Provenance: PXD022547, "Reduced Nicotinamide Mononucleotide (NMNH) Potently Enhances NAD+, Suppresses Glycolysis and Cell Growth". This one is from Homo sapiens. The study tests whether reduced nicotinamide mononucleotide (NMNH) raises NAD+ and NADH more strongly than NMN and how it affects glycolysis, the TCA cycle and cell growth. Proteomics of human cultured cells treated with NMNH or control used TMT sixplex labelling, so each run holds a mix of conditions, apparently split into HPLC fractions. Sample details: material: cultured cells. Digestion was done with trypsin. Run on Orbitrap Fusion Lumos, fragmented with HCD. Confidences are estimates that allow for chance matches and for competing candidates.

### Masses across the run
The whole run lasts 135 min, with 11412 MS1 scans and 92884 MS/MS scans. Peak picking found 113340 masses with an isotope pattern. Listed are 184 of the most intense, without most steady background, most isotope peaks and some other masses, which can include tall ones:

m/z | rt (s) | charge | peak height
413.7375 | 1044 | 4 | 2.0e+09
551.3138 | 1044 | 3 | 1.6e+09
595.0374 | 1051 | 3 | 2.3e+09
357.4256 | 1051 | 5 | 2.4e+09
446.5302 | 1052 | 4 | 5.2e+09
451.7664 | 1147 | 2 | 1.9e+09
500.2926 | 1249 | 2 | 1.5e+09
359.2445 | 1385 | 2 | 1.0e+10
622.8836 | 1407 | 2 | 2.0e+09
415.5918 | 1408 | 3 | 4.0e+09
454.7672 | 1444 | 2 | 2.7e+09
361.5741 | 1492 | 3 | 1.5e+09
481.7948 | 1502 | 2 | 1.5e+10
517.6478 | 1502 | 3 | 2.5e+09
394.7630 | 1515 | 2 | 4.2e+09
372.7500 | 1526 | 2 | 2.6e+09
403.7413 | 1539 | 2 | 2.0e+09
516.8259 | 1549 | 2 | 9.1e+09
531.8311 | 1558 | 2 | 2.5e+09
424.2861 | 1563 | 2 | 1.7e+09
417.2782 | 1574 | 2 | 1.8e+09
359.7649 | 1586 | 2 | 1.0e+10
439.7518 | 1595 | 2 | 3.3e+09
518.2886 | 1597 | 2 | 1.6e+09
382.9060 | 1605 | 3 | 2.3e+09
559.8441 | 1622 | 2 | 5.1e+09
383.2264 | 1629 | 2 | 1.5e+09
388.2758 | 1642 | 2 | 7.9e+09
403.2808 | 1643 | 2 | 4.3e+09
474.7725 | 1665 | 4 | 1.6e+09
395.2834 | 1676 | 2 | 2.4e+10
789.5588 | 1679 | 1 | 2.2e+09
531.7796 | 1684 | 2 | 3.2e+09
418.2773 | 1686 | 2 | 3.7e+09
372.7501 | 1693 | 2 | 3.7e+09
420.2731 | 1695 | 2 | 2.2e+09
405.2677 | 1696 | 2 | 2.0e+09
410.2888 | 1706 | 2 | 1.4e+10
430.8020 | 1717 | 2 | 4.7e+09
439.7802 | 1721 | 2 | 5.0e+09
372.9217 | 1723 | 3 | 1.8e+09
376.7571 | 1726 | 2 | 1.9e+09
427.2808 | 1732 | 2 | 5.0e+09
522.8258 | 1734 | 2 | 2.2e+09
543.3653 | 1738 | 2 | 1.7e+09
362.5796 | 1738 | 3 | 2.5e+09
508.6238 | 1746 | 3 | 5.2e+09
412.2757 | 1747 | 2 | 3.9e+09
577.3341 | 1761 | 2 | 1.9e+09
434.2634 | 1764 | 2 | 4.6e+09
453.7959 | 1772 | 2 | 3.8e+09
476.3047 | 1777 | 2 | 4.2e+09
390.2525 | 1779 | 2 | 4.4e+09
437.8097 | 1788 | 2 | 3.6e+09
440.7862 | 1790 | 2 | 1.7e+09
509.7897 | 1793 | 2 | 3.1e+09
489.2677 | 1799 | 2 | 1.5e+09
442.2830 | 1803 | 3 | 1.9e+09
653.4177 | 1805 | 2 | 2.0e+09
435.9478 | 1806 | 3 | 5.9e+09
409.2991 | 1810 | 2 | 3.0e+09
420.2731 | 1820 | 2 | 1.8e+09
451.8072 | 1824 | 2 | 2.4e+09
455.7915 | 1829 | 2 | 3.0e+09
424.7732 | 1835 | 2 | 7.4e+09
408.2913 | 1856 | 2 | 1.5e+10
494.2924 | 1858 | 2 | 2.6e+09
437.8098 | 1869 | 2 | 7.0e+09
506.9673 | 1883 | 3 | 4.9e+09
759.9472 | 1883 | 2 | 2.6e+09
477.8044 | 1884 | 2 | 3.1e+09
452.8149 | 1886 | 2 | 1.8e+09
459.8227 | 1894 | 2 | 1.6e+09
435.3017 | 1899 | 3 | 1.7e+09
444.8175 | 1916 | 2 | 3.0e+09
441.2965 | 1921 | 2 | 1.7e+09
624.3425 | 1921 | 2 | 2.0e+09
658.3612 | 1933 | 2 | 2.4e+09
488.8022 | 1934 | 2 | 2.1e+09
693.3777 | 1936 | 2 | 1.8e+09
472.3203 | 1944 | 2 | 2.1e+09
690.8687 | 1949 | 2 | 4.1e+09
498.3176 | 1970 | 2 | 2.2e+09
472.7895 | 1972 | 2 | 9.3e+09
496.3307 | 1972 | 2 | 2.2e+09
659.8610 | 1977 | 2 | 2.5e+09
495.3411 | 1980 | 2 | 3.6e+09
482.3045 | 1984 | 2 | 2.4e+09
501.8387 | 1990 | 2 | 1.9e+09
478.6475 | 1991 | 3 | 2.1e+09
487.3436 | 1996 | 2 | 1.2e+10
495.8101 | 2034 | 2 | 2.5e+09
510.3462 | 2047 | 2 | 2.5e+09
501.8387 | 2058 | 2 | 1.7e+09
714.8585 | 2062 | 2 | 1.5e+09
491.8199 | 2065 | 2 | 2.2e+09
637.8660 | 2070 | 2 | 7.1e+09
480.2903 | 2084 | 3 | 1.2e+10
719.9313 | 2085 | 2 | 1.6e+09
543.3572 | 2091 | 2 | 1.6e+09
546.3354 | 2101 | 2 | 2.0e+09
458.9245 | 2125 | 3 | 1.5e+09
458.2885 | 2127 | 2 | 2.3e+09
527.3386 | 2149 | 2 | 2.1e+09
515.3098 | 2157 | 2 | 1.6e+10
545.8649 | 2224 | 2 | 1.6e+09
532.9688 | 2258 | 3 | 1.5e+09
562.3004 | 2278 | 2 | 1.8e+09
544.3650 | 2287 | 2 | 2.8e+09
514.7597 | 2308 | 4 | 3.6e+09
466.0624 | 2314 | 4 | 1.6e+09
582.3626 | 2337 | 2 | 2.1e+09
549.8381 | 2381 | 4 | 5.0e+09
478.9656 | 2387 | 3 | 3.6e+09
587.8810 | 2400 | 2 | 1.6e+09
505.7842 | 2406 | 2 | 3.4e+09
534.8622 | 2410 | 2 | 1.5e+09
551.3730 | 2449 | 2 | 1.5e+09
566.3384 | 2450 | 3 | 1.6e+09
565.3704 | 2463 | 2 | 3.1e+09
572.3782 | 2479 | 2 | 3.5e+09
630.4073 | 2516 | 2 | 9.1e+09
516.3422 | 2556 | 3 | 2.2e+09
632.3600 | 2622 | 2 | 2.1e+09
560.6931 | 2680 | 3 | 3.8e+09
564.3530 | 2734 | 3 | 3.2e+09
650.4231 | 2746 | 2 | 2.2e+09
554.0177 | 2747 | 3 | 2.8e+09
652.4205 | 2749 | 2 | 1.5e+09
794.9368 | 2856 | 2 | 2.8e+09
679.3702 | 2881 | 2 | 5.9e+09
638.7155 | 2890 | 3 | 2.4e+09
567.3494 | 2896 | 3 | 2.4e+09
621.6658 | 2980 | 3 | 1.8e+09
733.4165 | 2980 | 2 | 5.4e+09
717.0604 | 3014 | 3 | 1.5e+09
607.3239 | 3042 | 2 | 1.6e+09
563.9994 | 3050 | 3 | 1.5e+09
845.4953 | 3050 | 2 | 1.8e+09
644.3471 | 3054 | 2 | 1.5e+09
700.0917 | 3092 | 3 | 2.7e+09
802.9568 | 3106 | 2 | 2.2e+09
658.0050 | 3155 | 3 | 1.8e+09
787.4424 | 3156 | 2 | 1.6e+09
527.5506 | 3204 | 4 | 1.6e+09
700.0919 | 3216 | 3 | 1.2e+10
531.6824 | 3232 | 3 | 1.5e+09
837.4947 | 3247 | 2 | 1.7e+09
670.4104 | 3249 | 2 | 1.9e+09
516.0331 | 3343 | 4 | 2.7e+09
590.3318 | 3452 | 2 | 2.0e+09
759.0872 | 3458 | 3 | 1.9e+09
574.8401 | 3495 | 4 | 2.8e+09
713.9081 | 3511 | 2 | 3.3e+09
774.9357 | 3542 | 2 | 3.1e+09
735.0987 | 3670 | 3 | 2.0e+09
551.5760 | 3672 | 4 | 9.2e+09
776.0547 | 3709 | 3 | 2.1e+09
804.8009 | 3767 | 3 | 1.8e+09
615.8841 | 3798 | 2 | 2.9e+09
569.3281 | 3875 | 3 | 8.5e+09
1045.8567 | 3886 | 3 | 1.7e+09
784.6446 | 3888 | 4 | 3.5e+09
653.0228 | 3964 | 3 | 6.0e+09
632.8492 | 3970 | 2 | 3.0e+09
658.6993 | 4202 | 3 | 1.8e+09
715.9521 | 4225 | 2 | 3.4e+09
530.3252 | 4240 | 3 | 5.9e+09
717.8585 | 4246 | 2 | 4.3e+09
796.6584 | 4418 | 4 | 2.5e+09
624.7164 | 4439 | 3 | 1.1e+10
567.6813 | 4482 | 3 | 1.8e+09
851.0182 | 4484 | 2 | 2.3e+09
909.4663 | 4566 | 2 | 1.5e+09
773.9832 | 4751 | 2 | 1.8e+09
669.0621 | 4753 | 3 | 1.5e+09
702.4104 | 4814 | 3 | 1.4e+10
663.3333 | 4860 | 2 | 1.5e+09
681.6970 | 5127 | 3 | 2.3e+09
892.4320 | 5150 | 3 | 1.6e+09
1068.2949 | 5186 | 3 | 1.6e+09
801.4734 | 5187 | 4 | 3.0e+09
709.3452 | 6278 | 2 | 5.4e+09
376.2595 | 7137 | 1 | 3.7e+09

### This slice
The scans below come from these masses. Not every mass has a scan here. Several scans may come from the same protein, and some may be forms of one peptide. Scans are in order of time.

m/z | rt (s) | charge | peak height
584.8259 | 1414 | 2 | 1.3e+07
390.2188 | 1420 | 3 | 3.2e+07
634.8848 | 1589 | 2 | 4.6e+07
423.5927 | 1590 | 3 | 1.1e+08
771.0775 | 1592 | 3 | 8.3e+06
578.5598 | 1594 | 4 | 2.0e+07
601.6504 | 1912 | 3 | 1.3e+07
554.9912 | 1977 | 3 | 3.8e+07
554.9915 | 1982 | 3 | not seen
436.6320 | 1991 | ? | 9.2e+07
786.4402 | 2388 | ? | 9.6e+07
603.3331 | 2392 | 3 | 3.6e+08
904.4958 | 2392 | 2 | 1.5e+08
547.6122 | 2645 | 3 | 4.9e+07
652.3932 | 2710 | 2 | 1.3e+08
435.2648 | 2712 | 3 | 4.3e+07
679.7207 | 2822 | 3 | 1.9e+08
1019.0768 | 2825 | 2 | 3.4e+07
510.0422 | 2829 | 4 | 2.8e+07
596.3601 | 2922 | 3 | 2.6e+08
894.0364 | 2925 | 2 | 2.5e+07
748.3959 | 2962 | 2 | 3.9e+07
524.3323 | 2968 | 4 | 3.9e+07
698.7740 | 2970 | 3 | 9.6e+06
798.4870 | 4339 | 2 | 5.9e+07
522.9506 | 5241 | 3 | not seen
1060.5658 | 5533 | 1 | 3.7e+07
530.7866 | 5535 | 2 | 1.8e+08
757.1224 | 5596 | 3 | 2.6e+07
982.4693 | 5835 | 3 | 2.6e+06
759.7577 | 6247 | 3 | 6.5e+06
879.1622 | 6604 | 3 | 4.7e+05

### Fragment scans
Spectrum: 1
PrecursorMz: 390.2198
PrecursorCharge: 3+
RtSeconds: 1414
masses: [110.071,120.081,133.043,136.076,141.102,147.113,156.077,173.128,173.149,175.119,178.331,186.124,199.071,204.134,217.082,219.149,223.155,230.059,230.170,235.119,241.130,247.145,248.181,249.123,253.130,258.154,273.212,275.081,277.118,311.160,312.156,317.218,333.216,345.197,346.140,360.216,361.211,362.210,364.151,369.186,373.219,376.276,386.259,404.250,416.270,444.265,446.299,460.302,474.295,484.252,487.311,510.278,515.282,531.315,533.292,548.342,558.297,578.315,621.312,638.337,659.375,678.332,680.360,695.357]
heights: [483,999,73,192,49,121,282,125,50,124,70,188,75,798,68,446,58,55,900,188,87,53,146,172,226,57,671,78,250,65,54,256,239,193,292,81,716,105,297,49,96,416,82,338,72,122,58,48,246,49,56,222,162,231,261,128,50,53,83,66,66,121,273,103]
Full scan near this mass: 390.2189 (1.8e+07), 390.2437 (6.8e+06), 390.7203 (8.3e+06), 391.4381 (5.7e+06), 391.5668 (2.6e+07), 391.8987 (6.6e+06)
Candidate peptides:
1) (+229.16)-MLGQTRPH 99%
Peak labels:
- 230.17: tag ion
- 361.21: b1
- 110.07: imm. H
- 156.08: y1
- 474.30: b2
- 333.22: a1
- 531.32: b3
- 253.13: y2
- 510.28: y4
- 235.12: y2-H2O
- 678.33: y6-NH3
- 695.36: y6
- 621.31: y5-NH3
- 659.38: b4
- 638.34: y5
- 311.16: y5-NH3++
- 446.30: a2

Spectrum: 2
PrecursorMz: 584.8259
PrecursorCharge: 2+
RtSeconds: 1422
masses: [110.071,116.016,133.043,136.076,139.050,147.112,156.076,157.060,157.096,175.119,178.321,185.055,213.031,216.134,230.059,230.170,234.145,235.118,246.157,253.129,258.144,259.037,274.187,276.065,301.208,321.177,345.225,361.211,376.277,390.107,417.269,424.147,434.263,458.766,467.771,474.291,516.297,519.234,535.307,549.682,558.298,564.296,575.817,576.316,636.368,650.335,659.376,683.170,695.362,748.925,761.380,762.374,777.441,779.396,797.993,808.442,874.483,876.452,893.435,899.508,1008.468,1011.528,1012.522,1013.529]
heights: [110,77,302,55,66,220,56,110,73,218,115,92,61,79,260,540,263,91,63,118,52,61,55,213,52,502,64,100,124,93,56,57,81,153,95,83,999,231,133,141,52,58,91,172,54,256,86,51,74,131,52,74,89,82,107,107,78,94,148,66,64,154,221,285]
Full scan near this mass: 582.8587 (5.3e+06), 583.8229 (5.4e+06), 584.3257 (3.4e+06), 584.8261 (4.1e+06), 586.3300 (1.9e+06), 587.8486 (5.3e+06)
The same neutral mass as scan 1, at another charge and at about the same time. Recurring here: scan 1's b1, b2, b4, y1, y2 and y6.
Candidate peptides:
1) (+229.16)-MLGQTRPH 90%
Peak labels:
- 230.17: tag ion
- 576.32: parent-NH3++
- 458.77: b6++
- 253.13: y2
- 110.07: imm. H
- 808.44: y7
- 361.21: b1
- 235.12: y2-H2O
- 575.82: parent-H2O++
- 659.38: b4
- 474.29: b2
- 695.36: y6
- 899.51: b6-NH3
- 156.08: y1

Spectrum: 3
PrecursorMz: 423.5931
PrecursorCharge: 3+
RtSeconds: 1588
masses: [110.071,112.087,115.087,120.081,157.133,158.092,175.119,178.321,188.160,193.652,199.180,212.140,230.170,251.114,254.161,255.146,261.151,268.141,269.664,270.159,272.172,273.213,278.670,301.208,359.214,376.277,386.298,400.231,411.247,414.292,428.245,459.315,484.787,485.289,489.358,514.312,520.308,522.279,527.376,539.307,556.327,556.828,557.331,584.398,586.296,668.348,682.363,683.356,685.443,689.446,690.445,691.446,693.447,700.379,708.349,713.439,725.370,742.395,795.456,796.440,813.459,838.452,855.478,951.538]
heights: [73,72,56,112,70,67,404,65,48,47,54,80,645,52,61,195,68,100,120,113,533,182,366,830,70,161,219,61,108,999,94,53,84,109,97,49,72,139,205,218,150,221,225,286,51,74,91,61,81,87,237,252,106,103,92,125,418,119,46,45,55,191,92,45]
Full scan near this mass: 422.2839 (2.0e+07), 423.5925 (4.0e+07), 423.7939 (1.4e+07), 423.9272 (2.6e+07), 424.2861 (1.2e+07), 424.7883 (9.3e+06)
Candidate peptides:
1) (+229.16)-AILGEQRPR 99%
Peak labels:
- 414.29: b2
- 301.21: b1
- 230.17: tag ion
- 272.17: y2
- 725.37: y6-NH3
- 175.12: y1
- 278.67: y4++
- 584.40: b4
- 386.30: a2
- 539.31: y4-NH3
- 527.38: b3
- 255.15: y2-NH3
- 838.45: y7-NH3
- 273.21: a1
- 556.33: y4
- 713.44: b5
- 742.40: y6
- 270.16: y4-NH3++
- 411.25: y3-NH3
- 428.25: y7++
- 855.48: y7
- 484.79: y8++
- 685.44: a5
- 668.35: y5-NH3
- 112.09: imm. R-NH3
- 158.09: y1-NH3
- 254.16: y2-H2O
- 951.54: y8-NH3

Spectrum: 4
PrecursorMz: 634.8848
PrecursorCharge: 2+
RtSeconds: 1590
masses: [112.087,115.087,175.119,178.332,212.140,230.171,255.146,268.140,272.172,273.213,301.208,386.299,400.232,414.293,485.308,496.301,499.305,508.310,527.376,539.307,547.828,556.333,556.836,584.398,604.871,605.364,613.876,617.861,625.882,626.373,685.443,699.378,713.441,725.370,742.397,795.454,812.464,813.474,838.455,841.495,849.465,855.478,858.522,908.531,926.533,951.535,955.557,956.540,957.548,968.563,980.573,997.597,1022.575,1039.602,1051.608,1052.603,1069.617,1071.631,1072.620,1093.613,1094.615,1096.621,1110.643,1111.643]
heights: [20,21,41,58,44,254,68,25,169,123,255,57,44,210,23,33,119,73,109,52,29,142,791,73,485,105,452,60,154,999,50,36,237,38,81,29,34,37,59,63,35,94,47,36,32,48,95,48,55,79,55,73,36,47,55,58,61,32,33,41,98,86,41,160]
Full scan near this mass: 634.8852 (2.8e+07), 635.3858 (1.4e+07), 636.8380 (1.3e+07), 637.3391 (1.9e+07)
Same neutral mass as scan 3, in a different charge state and at about the same time. Recurring here: scan 3's b3, b4, b5, y1, y2, y4, y6 and y7.
Candidate peptides:
1) (+229.16)-AILGEQRPR 99%
Peak labels:
- 626.37: parent-NH3++
- 301.21: b1
- 230.17: tag ion
- 713.44: b5
- 414.29: b2
- 272.17: y2
- 625.88: parent-H2O++
- 556.33: y4
- 273.21: a1
- 499.31: b7++
- 527.38: b3
- 855.48: y7
- 742.40: y6
- 968.56: y8
- 997.60: b7
- 584.40: b4
- 255.15: y2-NH3
- 841.50: b6
- 838.46: y7-NH3
- 386.30: a2
- 980.57: b7-NH3
- 539.31: y4-NH3
- 685.44: a5
- 951.54: y8-NH3
- 175.12: y1
- 725.37: y6-NH3
- 547.83: b8++
- 112.09: imm. R-NH3

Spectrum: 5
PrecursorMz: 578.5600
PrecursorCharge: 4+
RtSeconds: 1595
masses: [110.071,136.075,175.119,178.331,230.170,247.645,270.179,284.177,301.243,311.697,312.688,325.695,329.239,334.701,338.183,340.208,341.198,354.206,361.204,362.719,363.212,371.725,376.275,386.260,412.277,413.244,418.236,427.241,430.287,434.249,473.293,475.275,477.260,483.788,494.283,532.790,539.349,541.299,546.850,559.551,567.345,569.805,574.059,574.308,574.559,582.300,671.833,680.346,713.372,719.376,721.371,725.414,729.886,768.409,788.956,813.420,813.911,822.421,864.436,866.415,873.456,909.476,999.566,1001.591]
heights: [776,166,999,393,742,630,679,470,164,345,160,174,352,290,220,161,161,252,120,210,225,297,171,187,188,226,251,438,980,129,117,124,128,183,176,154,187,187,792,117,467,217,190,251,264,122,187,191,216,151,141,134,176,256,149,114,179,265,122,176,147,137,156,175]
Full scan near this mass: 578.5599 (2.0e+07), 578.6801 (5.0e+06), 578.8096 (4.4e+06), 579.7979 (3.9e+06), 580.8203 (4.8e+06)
Candidate peptides:
1) (+229.16)-VTHTGQVYDDK(+229.16)DYRR 99%
Peak labels:
- 175.12: y1
- 430.29: b2
- 110.07: imm. H
- 230.17: tag ion
- 247.65: y3++
- 284.18: b3++
- 567.35: b3
- 427.24: b6++
- 329.24: b1
- 334.70: b4++
- 822.42: y11++
- 574.56: parent-NH3++++ M+1
- 354.21: b5-H2O++
- 418.24: b6-H2O++
- 574.31: parent-NH3++++
- 363.21: b5++
- 680.35: y8++
- 574.06: parent-H2O++++
- 412.28: b2-H2O
- 541.30: y6++
- 539.35: a3
- 671.83: y8-NH3++
- 483.79: y5++
- 813.91: y11-NH3++
- 494.28: y3
- 729.89: y9++
- 325.70: b4-H2O++
- 136.08: imm. Y
- 301.24: a1
- 532.79: y6-NH3++
- 721.37: y9-NH3++
- 909.48: b12++
- 725.41: b5
- 477.26: y3-NH3
- 475.28: y5-NH3++
- 582.30: y12+++
- 864.44: y12-NH3++
- 361.20: y6+++
- 473.29: DK(+229.16) internal
- 813.42: y11-H2O++

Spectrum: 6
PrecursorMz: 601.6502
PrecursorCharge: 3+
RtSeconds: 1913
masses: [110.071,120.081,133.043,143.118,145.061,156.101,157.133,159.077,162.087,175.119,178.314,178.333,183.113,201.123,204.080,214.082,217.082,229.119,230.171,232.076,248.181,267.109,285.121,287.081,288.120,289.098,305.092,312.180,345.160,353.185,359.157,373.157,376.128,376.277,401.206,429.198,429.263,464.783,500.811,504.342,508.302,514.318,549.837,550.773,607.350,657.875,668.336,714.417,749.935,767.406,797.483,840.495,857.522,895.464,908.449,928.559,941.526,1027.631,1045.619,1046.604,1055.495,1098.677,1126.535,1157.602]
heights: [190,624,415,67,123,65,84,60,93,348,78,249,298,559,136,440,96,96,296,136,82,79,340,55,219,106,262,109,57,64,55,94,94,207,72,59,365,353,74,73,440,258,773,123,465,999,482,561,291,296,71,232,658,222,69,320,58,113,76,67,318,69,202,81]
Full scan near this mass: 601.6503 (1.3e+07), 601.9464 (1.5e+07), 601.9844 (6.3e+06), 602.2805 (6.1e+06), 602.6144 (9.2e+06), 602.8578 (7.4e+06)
Candidate peptides:
1) SGC(+57.02)ALTDAVAPGNK(+229.16)GR 99%
Peak labels:
- 657.88: y11++
- 549.84: y9++
- 857.52: y6
- 714.42: y12++
- 607.35: y10++
- 133.04: imm. C(cam)
- 429.26: y6++
- 464.78: y7++
- 175.12: y1
- 928.56: y7
- 230.17: tag ion
- 749.94: y13++
- 305.09: b3
- 514.32: y8++
- 840.50: y6-NH3
- 288.12: TDA internal
- 204.08: C(+57.02)A-CO internal
- 232.08: C(+57.02)A internal
- 145.06: b2
- 1027.63: y8
- 289.10: GC(+57.02)A internal
- 217.08: TD internal
- 376.13: b4
- 401.21: ALTD internal
- 345.16: C(+57.02)AL internal
- 287.08: b3-H2O

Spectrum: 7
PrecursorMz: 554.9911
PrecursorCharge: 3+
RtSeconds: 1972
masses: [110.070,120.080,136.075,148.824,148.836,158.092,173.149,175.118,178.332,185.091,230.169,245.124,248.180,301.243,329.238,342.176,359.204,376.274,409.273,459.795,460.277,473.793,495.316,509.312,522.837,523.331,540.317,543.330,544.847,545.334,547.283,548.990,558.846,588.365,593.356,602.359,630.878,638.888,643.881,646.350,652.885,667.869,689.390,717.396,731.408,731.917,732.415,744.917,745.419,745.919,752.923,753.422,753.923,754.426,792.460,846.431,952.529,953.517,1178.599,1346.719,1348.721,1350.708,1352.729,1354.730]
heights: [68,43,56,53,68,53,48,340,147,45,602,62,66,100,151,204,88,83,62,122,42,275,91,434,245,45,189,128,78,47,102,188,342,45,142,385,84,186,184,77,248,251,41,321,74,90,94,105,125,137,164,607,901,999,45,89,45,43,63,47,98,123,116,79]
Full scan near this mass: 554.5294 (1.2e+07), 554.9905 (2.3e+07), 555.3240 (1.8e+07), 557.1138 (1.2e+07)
Candidate peptides:
1) (+229.16)-VMK(+229.16)EAVSTPSR 99%
Peak labels:
- 230.17: tag ion
- 509.31: b5++
- 602.36: b7++
- 558.85: b6++
- 175.12: y1
- 717.40: y7
- 473.79: b4++
- 667.87: y10++
- 652.89: b8++
- 342.18: y3-NH3
- 548.99: parent-H2O+++
- 643.88: b8-H2O++
- 329.24: b1
- 593.36: b7-H2O++
- 547.28: y5
- 301.24: a1
- 846.43: y8
- 359.20: y3
- 646.35: y6
- 409.27: b3++
- 245.12: y2-NH3
- 158.09: y1-NH3
- 460.28: b2

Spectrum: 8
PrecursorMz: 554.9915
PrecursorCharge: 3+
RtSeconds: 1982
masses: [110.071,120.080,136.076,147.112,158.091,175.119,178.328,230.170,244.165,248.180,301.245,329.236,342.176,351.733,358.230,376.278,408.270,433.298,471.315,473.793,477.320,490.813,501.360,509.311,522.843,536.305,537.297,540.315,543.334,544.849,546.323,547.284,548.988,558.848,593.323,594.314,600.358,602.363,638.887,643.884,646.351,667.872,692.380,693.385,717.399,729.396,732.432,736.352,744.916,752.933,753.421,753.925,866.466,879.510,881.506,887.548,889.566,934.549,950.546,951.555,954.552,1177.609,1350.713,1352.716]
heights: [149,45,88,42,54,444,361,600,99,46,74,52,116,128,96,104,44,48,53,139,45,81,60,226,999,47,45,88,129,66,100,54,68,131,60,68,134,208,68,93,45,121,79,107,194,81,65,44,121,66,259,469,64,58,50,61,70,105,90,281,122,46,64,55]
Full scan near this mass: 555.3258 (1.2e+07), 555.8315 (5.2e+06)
Same precursor as scan 7 and at about the same time. Shared peaks include scan 7's b4++, b5++, b6++, b7++, y1, y5, y6 and y10++.
Candidate peptides:
1) (+229.16)-VMK(+229.16)EAVSTPSR 99%
Peak labels:
- 230.17: tag ion
- 175.12: y1
- 509.31: b5++
- 602.36: b7++
- 473.79: b4++
- 558.85: b6++
- 667.87: y10++
- 342.18: y3-NH3
- 643.88: b8-H2O++
- 301.25: a1
- 548.99: parent-H2O+++
- 158.09: y1-NH3
- 547.28: y5
- 329.24: b1
- 646.35: y6

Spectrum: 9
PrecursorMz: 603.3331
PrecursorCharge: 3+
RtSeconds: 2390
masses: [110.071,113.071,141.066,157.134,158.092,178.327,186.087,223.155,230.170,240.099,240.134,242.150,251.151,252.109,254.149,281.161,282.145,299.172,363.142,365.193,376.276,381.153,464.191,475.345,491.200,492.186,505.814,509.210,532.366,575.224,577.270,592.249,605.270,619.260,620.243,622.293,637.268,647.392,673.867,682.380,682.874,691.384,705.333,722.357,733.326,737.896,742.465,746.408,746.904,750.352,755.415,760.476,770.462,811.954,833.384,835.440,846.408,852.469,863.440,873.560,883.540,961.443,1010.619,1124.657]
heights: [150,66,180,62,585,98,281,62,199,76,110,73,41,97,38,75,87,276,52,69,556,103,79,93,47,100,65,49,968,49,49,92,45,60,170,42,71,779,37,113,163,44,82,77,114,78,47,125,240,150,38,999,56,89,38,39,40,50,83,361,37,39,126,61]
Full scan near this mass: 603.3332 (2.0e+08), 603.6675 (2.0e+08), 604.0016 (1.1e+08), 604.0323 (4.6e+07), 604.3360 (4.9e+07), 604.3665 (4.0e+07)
Candidate peptides:
1) NALQQENHIIDGVK(+229.16) 99%
Peak labels:
- 760.48: y5
- 532.37: y3
- 647.39: y4
- 158.09: a2
- 376.28: y1
- 873.56: y6
- 186.09: b2
- 299.17: b3
- 746.90: y11-NH3++
- 230.17: tag ion
- 682.87: y10-NH3++
- 110.07: imm. H
- 1010.62: y7
- 746.41: y11-H2O++
- 682.38: y10-H2O++
- 381.15: ENH internal
- 252.11: NH internal
- 475.35: y2
- 811.95: y12++
- 282.15: b3-NH3
- 281.16: b3-H2O
- 242.15: LQ internal
- 365.19: NHI internal
- 505.81: y7++
- 223.16: HI-CO internal
- 1124.66: y8
- 363.14: ENH-H2O internal
- 509.21: QENH internal
- 742.47: y5-H2O
- 691.38: y10++
- 251.15: HI internal
- 755.42: y11++

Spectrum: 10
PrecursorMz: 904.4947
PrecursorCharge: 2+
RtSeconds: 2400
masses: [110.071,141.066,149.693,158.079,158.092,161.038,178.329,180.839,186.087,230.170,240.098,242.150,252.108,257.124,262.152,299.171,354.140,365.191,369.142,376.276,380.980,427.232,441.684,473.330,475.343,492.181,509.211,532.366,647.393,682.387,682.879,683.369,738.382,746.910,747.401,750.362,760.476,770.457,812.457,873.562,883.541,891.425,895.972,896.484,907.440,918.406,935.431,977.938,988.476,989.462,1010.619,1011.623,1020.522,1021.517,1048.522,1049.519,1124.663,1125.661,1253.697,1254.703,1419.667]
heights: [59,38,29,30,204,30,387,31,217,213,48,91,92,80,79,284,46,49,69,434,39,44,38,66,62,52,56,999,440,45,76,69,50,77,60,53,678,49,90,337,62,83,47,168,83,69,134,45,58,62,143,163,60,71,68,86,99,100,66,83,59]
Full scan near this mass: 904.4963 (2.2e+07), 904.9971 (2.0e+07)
The same neutral mass as scan 9, in a different charge state and at about the same time. The peaks in common include scan 9's y1, y2, y3, y4, y5, y6, y7 and y8.
Candidate peptides:
1) NALQQENHIIDGVK(+229.16) 99%
Peak labels:
- 532.37: y3
- 760.48: y5
- 647.39: y4
- 376.28: y1
- 873.56: y6
- 299.17: b3
- 186.09: b2
- 230.17: tag ion
- 158.09: a2
- 1011.62: y7 M+1
- 1010.62: y7
- 935.43: b8
- 1125.66: y8 M+1
- 1124.66: y8
- 252.11: NH internal
- 242.15: LQ internal
- 1049.52: b9 M+1
- 907.44: a8
- 1254.70: y9 M+1
- 257.12: QQ internal
- 682.88: y10-NH3++
- 1021.52: a9 M+1
- 918.41: b8-NH3
- 1048.52: b9
- 1253.70: y9
- 475.34: y2
- 1020.52: a9
- 110.07: imm. H
- 509.21: QENH internal
- 365.19: NHI internal
- 682.39: y10-H2O++
- 427.23: b4

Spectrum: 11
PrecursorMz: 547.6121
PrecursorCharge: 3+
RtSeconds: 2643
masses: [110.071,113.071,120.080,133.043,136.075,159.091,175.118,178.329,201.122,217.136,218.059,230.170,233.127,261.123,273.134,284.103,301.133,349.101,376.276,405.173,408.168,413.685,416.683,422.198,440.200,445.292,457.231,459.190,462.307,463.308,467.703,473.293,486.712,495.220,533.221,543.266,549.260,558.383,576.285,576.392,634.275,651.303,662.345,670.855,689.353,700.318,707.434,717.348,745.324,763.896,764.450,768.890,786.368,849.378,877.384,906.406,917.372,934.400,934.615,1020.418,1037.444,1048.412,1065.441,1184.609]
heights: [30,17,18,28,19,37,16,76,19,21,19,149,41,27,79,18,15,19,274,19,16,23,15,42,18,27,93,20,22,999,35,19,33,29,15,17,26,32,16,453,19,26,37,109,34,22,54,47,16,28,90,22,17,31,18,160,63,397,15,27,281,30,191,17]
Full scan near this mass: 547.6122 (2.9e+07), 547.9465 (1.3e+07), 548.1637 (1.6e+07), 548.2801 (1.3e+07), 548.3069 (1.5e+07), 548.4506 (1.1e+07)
Candidate peptides:
1) NWRPYC(+57.02)GMLSK(+229.16) 99%
Peak labels:
- 463.31: y2
- 576.39: y3
- 934.40: b7
- 1037.44: a8
- 376.28: y1
- 1065.44: b8
- 906.41: a7
- 230.17: tag ion
- 670.86: y9++
- 457.23: b3
- 764.45: y5
- 273.13: a2
- 917.37: b7-NH3
- 707.43: y4
- 717.35: b5
- 233.13: PY-CO internal
- 662.35: y9-NH3++
- 159.09: imm. W
- 467.70: b7++
- 689.35: a5
- 558.38: y3-H2O
- 849.38: a6
- 1048.41: b8-NH3
- 763.90: y10++
- 133.04: imm. C(cam)
- 261.12: PY internal
- 700.32: b5-NH3
- 459.19: b7-NH3++
- 136.08: imm. Y
- 349.10: C(+57.02)GM internal
- 201.12: LS internal
- 218.06: C(+57.02)G internal
- 440.20: b3-NH3
- 877.38: b6
- 284.10: b2-NH3
- 1184.61: y8
- 533.22: b8++
- 301.13: b2

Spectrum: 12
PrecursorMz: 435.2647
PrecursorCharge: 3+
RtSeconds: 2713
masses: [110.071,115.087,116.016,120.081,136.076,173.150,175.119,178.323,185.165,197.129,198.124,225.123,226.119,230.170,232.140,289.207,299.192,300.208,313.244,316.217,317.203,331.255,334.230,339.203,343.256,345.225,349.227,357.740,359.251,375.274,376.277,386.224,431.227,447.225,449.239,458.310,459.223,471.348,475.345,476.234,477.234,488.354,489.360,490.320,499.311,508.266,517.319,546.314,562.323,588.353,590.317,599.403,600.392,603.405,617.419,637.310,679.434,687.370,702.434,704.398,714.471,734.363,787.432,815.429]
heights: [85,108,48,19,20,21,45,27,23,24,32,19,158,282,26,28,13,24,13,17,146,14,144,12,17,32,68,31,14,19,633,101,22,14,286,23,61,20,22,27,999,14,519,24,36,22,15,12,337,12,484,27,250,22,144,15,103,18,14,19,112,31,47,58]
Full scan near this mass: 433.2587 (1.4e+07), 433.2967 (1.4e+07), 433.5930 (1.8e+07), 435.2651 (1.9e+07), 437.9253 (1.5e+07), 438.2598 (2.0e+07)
Candidate peptides:
1) (+229.16)-SC(+57.02)LPQIK(+229.16) 98%
Peak labels:
- 477.23: b2
- 376.28: y1
- 489.36: y2
- 590.32: b3
- 562.32: a3
- 449.24: a2
- 230.17: tag ion
- 600.39: y3-NH3
- 226.12: PQ internal
- 317.20: b1
- 617.42: y3
- 714.47: y4
- 349.23: y4-NH3++
- 459.22: b2-H2O
- 815.43: b5
- 787.43: a5
- 198.12: PQ-CO internal
- 357.74: y4++
- 289.21: a1
- 471.35: y2-H2O
- 687.37: b4
- 359.25: y1-NH3
- 339.20: LPQ internal

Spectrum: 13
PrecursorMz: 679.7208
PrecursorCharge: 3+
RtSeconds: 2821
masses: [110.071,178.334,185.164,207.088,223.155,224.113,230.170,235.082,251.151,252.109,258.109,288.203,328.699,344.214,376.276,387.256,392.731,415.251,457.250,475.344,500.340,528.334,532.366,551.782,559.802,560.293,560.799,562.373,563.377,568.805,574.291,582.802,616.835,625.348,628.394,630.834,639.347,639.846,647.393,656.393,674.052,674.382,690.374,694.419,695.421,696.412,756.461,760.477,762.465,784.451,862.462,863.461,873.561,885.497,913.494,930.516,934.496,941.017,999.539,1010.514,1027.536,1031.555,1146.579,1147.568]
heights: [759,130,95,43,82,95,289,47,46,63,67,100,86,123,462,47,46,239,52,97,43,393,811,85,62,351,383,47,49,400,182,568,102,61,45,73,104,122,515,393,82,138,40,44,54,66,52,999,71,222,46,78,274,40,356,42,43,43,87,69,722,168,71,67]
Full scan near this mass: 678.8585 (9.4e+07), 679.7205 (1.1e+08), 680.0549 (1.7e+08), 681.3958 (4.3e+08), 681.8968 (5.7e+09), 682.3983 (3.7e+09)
Compared with scan 9, this peptide measures about 229.16 Da heavier. The peaks in common include scan 9's y1, y2, y3, y4, y5 and y6. Shifted by that mass: that scan's b2 to 415.25, b3 to 528.33.
Candidate peptides:
1) (+229.16)-NALQQENHIIDGVK(+229.16) 99%
Peak labels:
- 760.48: y5
- 532.37: y3
- 110.07: imm. H
- 1027.54: b7
- 582.80: b8++
- 647.39: y4
- 376.28: y1
- 656.39: b4
- 528.33: b3
- 913.49: b6
- 230.17: tag ion
- 873.56: y6
- 415.25: b2
- 784.45: b5
- 574.29: b8-NH3++
- 674.38: parent-NH3+++ M+1
- 344.21: b1
- 639.85: b9++ M+1
- 639.35: b9++
- 475.34: y2
- 224.11: NH-CO internal
- 999.54: a7
- 674.05: parent-NH3+++
- 223.16: HI-CO internal
- 630.83: b9-NH3++
- 1146.58: b8-H2O
- 1010.51: b7-NH3
- 258.11: QE internal
- 1147.57: b8-NH3
- 252.11: NH internal
- 756.46: a5
- 387.26: a2
- 251.15: HI internal
- 628.39: a4
- 500.34: a3
- 885.50: a6

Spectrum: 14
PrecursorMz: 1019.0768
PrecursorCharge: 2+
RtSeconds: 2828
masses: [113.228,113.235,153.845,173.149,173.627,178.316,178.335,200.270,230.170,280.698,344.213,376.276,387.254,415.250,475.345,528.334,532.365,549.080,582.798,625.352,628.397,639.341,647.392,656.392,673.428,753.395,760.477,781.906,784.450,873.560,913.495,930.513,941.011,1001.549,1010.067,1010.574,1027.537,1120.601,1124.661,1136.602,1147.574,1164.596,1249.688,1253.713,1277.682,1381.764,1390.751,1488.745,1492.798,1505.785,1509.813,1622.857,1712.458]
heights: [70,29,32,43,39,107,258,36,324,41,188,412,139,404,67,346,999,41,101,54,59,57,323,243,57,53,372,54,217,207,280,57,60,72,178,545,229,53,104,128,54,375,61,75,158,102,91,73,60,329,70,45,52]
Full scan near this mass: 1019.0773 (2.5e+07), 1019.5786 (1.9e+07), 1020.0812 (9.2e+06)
The same neutral mass as scan 13, in a different charge state and at about the same time. Shared peaks include that scan's b8++, b9++, y1, y2, y3, y4, y5 and y6.
Candidate peptides:
1) (+229.16)-NALQQENHIIDGVK(+229.16) 99%
Peak labels:
- 532.37: y3
- 1010.57: parent-NH3++
- 376.28: y1
- 415.25: b2
- 1164.60: b8
- 760.48: y5
- 528.33: b3
- 1505.79: b11
- 230.17: tag ion
- 647.39: y4
- 913.50: b6
- 656.39: b4
- 1027.54: b7
- 784.45: b5
- 873.56: y6
- 344.21: b1
- 1010.07: parent-H2O++
- 1277.68: b9
- 387.25: a2
- 1136.60: a8
- 1124.66: y8
- 1381.76: y10
- 582.80: b8++
- 1390.75: b10
- 1253.71: y9
- 1509.81: y11
- 475.35: y2
- 1249.69: a9
- 1492.80: y11-NH3
- 628.40: a4
- 639.34: b9++
- 1147.57: b8-NH3
- 781.91: b12++
- 753.40: b11++

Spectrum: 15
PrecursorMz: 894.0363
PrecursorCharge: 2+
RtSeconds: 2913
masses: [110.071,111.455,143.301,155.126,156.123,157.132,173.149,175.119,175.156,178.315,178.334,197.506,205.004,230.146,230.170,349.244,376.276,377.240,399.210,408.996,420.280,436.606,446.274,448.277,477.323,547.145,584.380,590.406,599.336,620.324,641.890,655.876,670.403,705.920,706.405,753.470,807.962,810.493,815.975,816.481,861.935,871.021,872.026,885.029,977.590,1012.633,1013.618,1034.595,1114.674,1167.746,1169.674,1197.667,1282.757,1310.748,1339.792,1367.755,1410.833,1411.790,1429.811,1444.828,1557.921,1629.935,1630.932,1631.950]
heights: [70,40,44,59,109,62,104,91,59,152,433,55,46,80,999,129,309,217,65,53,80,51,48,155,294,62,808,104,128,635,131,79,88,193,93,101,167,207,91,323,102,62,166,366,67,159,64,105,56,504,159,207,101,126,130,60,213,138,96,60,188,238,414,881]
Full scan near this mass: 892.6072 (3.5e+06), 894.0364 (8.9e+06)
Candidate peptides:
1) (+229.16)-FAGDK(+229.16)GYLTK(+229.16) 99%
Peak labels:
- 230.17: tag ion
- 584.38: y6++
- 620.32: b4
- 1167.75: y6
- 885.03: parent-H2O++
- 376.28: y1
- 477.32: y2
- 377.24: b1
- 1410.83: y9
- 1197.67: b7
- 810.49: y5
- 705.92: y9++
- 1169.67: a7
- 448.28: b2
- 1411.79: b9
- 641.89: y7++
- 1339.79: y8
- 349.24: a1
- 599.34: b7++
- 1310.75: b8
- 1034.60: b6
- 590.41: y3
- 1282.76: a8
- 753.47: y4
- 706.41: b9++
- 670.40: y8++
- 420.28: a2
- 655.88: b8++
- 977.59: b5

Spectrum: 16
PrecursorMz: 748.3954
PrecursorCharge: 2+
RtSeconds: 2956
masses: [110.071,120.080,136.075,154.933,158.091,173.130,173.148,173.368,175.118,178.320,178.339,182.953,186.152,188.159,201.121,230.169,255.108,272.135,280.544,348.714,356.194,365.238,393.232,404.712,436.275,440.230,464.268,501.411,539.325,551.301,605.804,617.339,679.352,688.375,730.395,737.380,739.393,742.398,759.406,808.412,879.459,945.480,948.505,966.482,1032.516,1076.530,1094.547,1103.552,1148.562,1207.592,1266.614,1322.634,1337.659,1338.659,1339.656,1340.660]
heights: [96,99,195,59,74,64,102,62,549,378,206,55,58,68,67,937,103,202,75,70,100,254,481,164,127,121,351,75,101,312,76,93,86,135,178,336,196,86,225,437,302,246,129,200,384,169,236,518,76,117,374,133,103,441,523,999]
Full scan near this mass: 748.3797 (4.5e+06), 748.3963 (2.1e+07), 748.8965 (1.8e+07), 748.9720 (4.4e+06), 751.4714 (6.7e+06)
Candidate peptides:
1) (+229.16)-YASWAASQINR 99%
Peak labels:
- 230.17: tag ion
- 175.12: y1
- 1103.55: y10
- 393.23: b1
- 808.41: b5
- 1032.52: y9
- 464.27: b2
- 737.38: b4
- 551.30: b3
- 879.46: b6
- 365.24: a1
- 945.48: y8
- 1094.55: b8
- 759.41: y7
- 272.14: y2-NH3
- 966.48: b7
- 739.39: parent-H2O++
- 136.08: imm. Y
- 1076.53: b8-H2O
- 688.38: y6
- 436.28: a2
- 356.19: QIN internal
- 617.34: y5
- 158.09: y1-NH3

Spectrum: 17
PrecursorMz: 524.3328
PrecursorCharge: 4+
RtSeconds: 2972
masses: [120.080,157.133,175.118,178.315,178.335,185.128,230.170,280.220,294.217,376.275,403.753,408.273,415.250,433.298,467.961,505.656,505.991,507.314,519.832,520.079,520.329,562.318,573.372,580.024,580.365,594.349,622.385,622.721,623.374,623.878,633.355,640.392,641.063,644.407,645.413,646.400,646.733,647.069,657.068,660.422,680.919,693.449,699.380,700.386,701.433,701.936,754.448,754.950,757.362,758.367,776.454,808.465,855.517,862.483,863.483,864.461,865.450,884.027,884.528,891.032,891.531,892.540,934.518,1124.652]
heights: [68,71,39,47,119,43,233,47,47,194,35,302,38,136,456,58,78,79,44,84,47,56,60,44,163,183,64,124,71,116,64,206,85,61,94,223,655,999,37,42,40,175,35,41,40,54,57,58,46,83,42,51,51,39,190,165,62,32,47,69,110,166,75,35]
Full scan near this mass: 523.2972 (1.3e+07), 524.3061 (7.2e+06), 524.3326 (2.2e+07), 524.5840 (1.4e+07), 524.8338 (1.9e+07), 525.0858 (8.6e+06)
Candidate peptides:
1) (+229.16)-K(+229.16)LDNK(+229.16)DLFGK(+229.16) 99%
Peak labels:
- 467.96: b6+++
- 408.27: b3++
- 230.17: tag ion
- 640.39: y7++
- 376.28: y1
- 693.45: y4
- 580.37: y3
- 433.30: y2
- 520.08: parent-NH3++++
- 505.99: b7+++ M+1
- 120.08: imm. F
- 505.66: b7+++
- 754.95: y9++ M+1
- 754.45: y9++
- 701.94: b6++ M+1
- 520.33: parent-NH3++++ M+1
- 294.22: b1++
- 519.83: parent-H2O++++
- 701.43: b6++

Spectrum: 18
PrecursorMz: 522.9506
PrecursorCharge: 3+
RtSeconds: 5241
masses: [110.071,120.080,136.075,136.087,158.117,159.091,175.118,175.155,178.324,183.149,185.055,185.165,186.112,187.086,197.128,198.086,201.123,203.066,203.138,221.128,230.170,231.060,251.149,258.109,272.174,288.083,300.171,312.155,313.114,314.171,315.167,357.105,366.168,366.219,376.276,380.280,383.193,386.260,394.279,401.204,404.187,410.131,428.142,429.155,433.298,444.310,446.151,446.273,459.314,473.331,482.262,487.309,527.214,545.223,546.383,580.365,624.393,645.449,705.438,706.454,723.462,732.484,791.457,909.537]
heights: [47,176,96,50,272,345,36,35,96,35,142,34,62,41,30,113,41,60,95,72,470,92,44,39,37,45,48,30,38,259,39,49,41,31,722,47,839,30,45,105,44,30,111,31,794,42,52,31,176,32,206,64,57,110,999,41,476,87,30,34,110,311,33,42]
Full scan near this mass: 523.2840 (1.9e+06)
Candidate peptides:
1) DDGSAVIWVTFK(+229.16) 99%
Peak labels:
- 376.28: y1
- 624.39: y3
- 230.17: tag ion
- 159.09: imm. W
- 120.08: imm. F
- 428.14: b5-H2O
- 545.22: b6
- 723.46: y4
- 231.06: b2
- 203.07: a2
- 527.21: b6-H2O
- 446.15: b5
- 357.11: b4-H2O
- 288.08: b3
- 909.54: y5
- 315.17: GSAV internal
- 446.27: y5-H2O++

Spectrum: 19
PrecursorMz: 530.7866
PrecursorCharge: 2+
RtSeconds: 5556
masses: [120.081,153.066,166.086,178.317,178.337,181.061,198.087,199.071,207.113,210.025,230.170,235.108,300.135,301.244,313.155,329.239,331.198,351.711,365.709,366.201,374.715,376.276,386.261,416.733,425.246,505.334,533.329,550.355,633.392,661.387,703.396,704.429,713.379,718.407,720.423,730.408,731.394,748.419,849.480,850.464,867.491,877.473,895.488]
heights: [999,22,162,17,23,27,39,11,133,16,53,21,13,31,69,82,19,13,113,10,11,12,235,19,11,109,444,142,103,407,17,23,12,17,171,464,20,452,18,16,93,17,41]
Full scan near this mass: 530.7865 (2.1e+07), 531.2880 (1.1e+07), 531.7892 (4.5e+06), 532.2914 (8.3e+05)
Candidate peptides:
1) (+229.16)-VGFQSFF 99%
Peak labels:
- 120.08: imm. F
- 730.41: b5-H2O
- 748.42: b5
- 533.33: b3
- 661.39: b4
- 386.26: b2
- 720.42: a5
- 166.09: y1
- 207.11: SF-CO internal
- 505.33: a3
- 633.39: a4
- 867.49: a6
- 329.24: b1
- 313.16: y2
- 230.17: tag ion
- 895.49: b6
- 301.24: a1
- 235.11: SF internal
- 731.39: b5-NH3
- 877.47: b6-H2O

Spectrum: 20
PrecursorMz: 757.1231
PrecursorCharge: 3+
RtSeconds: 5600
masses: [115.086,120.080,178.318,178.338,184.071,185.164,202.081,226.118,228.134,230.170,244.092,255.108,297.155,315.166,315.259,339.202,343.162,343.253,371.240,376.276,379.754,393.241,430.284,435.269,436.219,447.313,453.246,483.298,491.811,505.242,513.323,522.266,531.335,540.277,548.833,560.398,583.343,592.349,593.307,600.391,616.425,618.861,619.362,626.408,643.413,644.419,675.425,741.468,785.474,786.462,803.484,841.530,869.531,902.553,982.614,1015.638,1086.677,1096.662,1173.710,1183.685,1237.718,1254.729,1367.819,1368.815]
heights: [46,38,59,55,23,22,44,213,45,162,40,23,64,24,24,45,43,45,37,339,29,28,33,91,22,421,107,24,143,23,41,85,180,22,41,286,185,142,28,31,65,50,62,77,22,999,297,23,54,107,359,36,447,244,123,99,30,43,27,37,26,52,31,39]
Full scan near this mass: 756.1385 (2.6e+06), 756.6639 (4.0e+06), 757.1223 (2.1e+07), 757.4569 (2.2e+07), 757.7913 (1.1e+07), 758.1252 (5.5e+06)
Candidate peptides:
1) (+229.16)-ISTLPQLNSALVQDLAK(+229.16) 99%
Peak labels:
- 644.42: b4
- 869.53: b6
- 447.31: y2
- 803.48: y5
- 376.28: y1
- 675.43: y4
- 560.40: y3
- 902.55: y6
- 226.12: PQ internal
- 531.34: b3
- 230.17: tag ion
- 982.61: b7
- 453.25: PQLN internal
- 786.46: y5-NH3
- 1015.64: y7
- 626.41: b4-H2O
- 616.43: a4
- 297.16: LNS-H2O internal
- 785.47: y5-H2O
- 1254.73: b10
- 339.20: LPQ internal
- 228.13: LN internal
- 343.25: b1
- 202.08: NS internal
- 1096.66: b8
- 343.16: VQD internal
- 513.32: b3-H2O
- 244.09: QD internal
- 1368.82: b11 M+1
- 1183.69: b9
- 841.53: a6
- 430.28: b2
- 1367.82: b11
- 1086.68: y8
- 393.24: y5-H2O++
- 1173.71: y9
- 315.26: a1
- 315.17: LNS internal
- 184.07: NS-H2O internal
- 741.47: b5
- 540.28: PQLNS internal

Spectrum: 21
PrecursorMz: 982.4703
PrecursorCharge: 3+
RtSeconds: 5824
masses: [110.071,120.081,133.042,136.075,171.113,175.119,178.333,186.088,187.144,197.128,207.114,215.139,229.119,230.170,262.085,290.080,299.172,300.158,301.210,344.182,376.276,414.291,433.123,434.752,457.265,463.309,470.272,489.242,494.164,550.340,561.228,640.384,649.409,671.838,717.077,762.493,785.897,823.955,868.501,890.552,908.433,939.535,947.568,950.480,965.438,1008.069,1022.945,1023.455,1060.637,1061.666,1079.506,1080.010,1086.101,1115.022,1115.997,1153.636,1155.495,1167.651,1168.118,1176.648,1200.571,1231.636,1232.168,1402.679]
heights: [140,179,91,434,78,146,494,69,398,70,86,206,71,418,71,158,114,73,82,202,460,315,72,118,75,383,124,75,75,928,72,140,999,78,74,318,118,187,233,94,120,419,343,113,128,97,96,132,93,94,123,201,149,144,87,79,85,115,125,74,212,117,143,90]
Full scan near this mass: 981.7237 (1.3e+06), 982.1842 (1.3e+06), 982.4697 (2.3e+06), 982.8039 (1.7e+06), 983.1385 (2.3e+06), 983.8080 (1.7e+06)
Candidate peptides:
1) TIELSDDDFLGEC(+57.02)EC(+57.02)TLGQIVSSK(+229.16) 90%
Peak labels:
- 649.41: y4
- 550.34: y3
- 376.28: y1
- 230.17: tag ion
- 187.14: a2
- 463.31: y2
- 947.57: y7
- 762.49: y5
- 215.14: b2
- 344.18: b3
- 120.08: imm. F
- 299.17: LGQ internal
- 890.55: y6
- 133.04: imm. C(cam)
- 457.27: b4
- 300.16: LGE internal
- 433.12: SDDD internal
- 197.13: b2-H2O

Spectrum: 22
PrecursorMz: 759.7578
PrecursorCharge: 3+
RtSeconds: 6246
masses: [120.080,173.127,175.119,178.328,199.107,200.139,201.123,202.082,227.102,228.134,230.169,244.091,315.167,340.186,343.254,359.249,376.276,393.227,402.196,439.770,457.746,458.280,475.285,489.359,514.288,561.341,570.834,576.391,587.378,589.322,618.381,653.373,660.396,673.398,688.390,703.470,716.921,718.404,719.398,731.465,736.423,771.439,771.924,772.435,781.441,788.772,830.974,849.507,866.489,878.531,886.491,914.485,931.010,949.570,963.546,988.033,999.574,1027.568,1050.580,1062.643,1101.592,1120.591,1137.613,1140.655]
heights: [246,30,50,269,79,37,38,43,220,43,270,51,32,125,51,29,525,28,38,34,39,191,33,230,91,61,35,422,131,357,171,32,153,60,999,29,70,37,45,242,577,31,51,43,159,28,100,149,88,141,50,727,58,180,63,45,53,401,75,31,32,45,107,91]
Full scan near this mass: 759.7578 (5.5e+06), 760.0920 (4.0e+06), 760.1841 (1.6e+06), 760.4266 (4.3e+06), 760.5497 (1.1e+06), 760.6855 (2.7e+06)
Candidate peptides:
1) (+229.16)-IDMVPELLSSNLC(+57.02)SLK(+229.16) 99%
Peak labels:
- 688.39: b4
- 914.49: b6
- 736.42: y4
- 376.28: y1
- 576.39: y3
- 1027.57: b7
- 589.32: b3
- 230.17: tag ion
- 489.36: y2
- 227.10: PE internal
- 458.28: b2
- 660.40: a4
- 849.51: y5
- 340.19: PEL internal
- 1137.61: y8
- 1140.66: b8
- 199.11: PE-CO internal
- 1050.58: y7
- 963.55: y6
- 999.57: a7
- 343.25: b1
- 886.49: a6
- 1120.59: y8-NH3
- 719.40: y4-NH3
- 228.13: NL internal
- 202.08: SN internal
- 201.12: LS internal
- 402.20: LSSN internal
- 200.14: NL-CO internal
- 718.40: y4-H2O
- 315.17: SNL internal
- 173.13: LS-CO internal
- 359.25: y1-NH3

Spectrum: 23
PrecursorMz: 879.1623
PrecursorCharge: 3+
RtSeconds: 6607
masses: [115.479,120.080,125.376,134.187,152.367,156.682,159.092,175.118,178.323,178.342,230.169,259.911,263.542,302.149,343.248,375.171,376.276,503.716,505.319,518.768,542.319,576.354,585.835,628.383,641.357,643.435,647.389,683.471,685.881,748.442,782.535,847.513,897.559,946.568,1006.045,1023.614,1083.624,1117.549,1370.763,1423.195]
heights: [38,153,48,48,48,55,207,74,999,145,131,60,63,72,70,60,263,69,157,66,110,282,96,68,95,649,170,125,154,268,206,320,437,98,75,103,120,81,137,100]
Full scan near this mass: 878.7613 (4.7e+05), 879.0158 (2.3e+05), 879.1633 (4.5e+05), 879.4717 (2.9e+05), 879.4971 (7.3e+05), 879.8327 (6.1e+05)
Candidate peptides:
1) (+229.16)-LINLVDWSEAFATVVTAAEK(+229.16) 99%
Peak labels:
- 897.56: b6
- 847.51: y6
- 576.35: y3
- 748.44: y5
- 376.28: y1
- 159.09: imm. W
- 782.54: b5
- 647.39: y4
- 505.32: y2
- 120.08: imm. F
- 1370.76: b10
- 230.17: tag ion
- 683.47: b4
- 1083.62: b7
- 946.57: y7
- 343.25: b1

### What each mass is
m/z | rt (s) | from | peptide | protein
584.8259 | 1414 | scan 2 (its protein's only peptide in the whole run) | (+229.16)-MLGQTRPH | PTK2 (rests on one peptide)
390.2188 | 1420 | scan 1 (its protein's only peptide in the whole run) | (+229.16)-MLGQTRPH | PTK2 (rests on one peptide)
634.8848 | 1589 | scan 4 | (+229.16)-AILGEQRPR | TCF25
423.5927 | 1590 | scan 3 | (+229.16)-AILGEQRPR | TCF25
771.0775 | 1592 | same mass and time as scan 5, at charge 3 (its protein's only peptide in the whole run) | (+229.16)-VTHTGQVYDDK(+229.16)DYRR | NDUFS6 (rests on one peptide)
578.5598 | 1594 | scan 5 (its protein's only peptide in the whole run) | (+229.16)-VTHTGQVYDDK(+229.16)DYRR | NDUFS6 (rests on one peptide)
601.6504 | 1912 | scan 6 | SGC(+57.02)ALTDAVAPGNK(+229.16)GR | TCF25
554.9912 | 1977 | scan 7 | (+229.16)-VMK(+229.16)EAVSTPSR | CCDC50
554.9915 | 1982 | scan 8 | (+229.16)-VMK(+229.16)EAVSTPSR | CCDC50
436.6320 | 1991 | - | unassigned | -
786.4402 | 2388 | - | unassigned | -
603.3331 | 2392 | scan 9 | NALQQENHIIDGVK(+229.16) | SLIRP
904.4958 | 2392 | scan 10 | NALQQENHIIDGVK(+229.16) | SLIRP
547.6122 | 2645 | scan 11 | NWRPYC(+57.02)GMLSK(+229.16) | DIS3
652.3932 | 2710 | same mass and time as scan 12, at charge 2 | (+229.16)-SC(+57.02)LPQIK(+229.16) | CPNE3
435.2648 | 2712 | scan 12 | (+229.16)-SC(+57.02)LPQIK(+229.16) | CPNE3
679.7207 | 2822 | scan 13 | (+229.16)-NALQQENHIIDGVK(+229.16) | SLIRP
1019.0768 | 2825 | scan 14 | (+229.16)-NALQQENHIIDGVK(+229.16) | SLIRP
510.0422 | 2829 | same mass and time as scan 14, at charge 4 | (+229.16)-NALQQENHIIDGVK(+229.16) | SLIRP
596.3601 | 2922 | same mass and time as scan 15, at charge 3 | (+229.16)-FAGDK(+229.16)GYLTK(+229.16) | S100A10
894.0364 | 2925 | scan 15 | (+229.16)-FAGDK(+229.16)GYLTK(+229.16) | S100A10
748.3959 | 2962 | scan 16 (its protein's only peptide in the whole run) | (+229.16)-YASWAASQINR | EMC2 (rests on one peptide)
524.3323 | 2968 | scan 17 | (+229.16)-K(+229.16)LDNK(+229.16)DLFGK(+229.16) | CPNE3
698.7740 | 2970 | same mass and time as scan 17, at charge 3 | (+229.16)-K(+229.16)LDNK(+229.16)DLFGK(+229.16) | CPNE3
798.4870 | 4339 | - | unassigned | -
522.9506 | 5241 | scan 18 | DDGSAVIWVTFK(+229.16) | COTL1
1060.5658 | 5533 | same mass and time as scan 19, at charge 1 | (+229.16)-VGFQSFF | S100A10
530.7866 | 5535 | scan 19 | (+229.16)-VGFQSFF | S100A10
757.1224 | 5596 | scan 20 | (+229.16)-ISTLPQLNSALVQDLAK(+229.16) | CCNB1
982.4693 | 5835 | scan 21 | TIELSDDDFLGEC(+57.02)EC(+57.02)TLGQIVSSK(+229.16) | CPNE3
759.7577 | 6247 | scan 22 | (+229.16)-IDMVPELLSSNLC(+57.02)SLK(+229.16) | DIS3
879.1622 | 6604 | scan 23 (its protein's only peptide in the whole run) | (+229.16)-LINLVDWSEAFATVVTAAEK(+229.16) | ORC3 (rests on one peptide)

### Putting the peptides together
- Scans 3, 4 and 6: 2 peptides of Ribosome quality control complex subunit TCF25 (TCF25, Q9BQ70). These scans cover residues 81-96 and 199-207 of its 676 residues.
- Scans 11 and 22: 2 peptides of Exosome complex exonuclease RRP44 (DIS3, Q9Y2L1). These scans cover residues 352-362 and 537-552 of its 958 residues.
- Scans 12, 17 and 21: 3 peptides of Copine-3 (CPNE3, O75131). These scans cover residues 86-109, 149-158 and 384-390 of its 537 residues.
- Scans 15 and 19: 2 peptides of Protein S100-A10 (S100A10, P60903). These scans cover residues 19-28 and 67-73 of its 97 residues.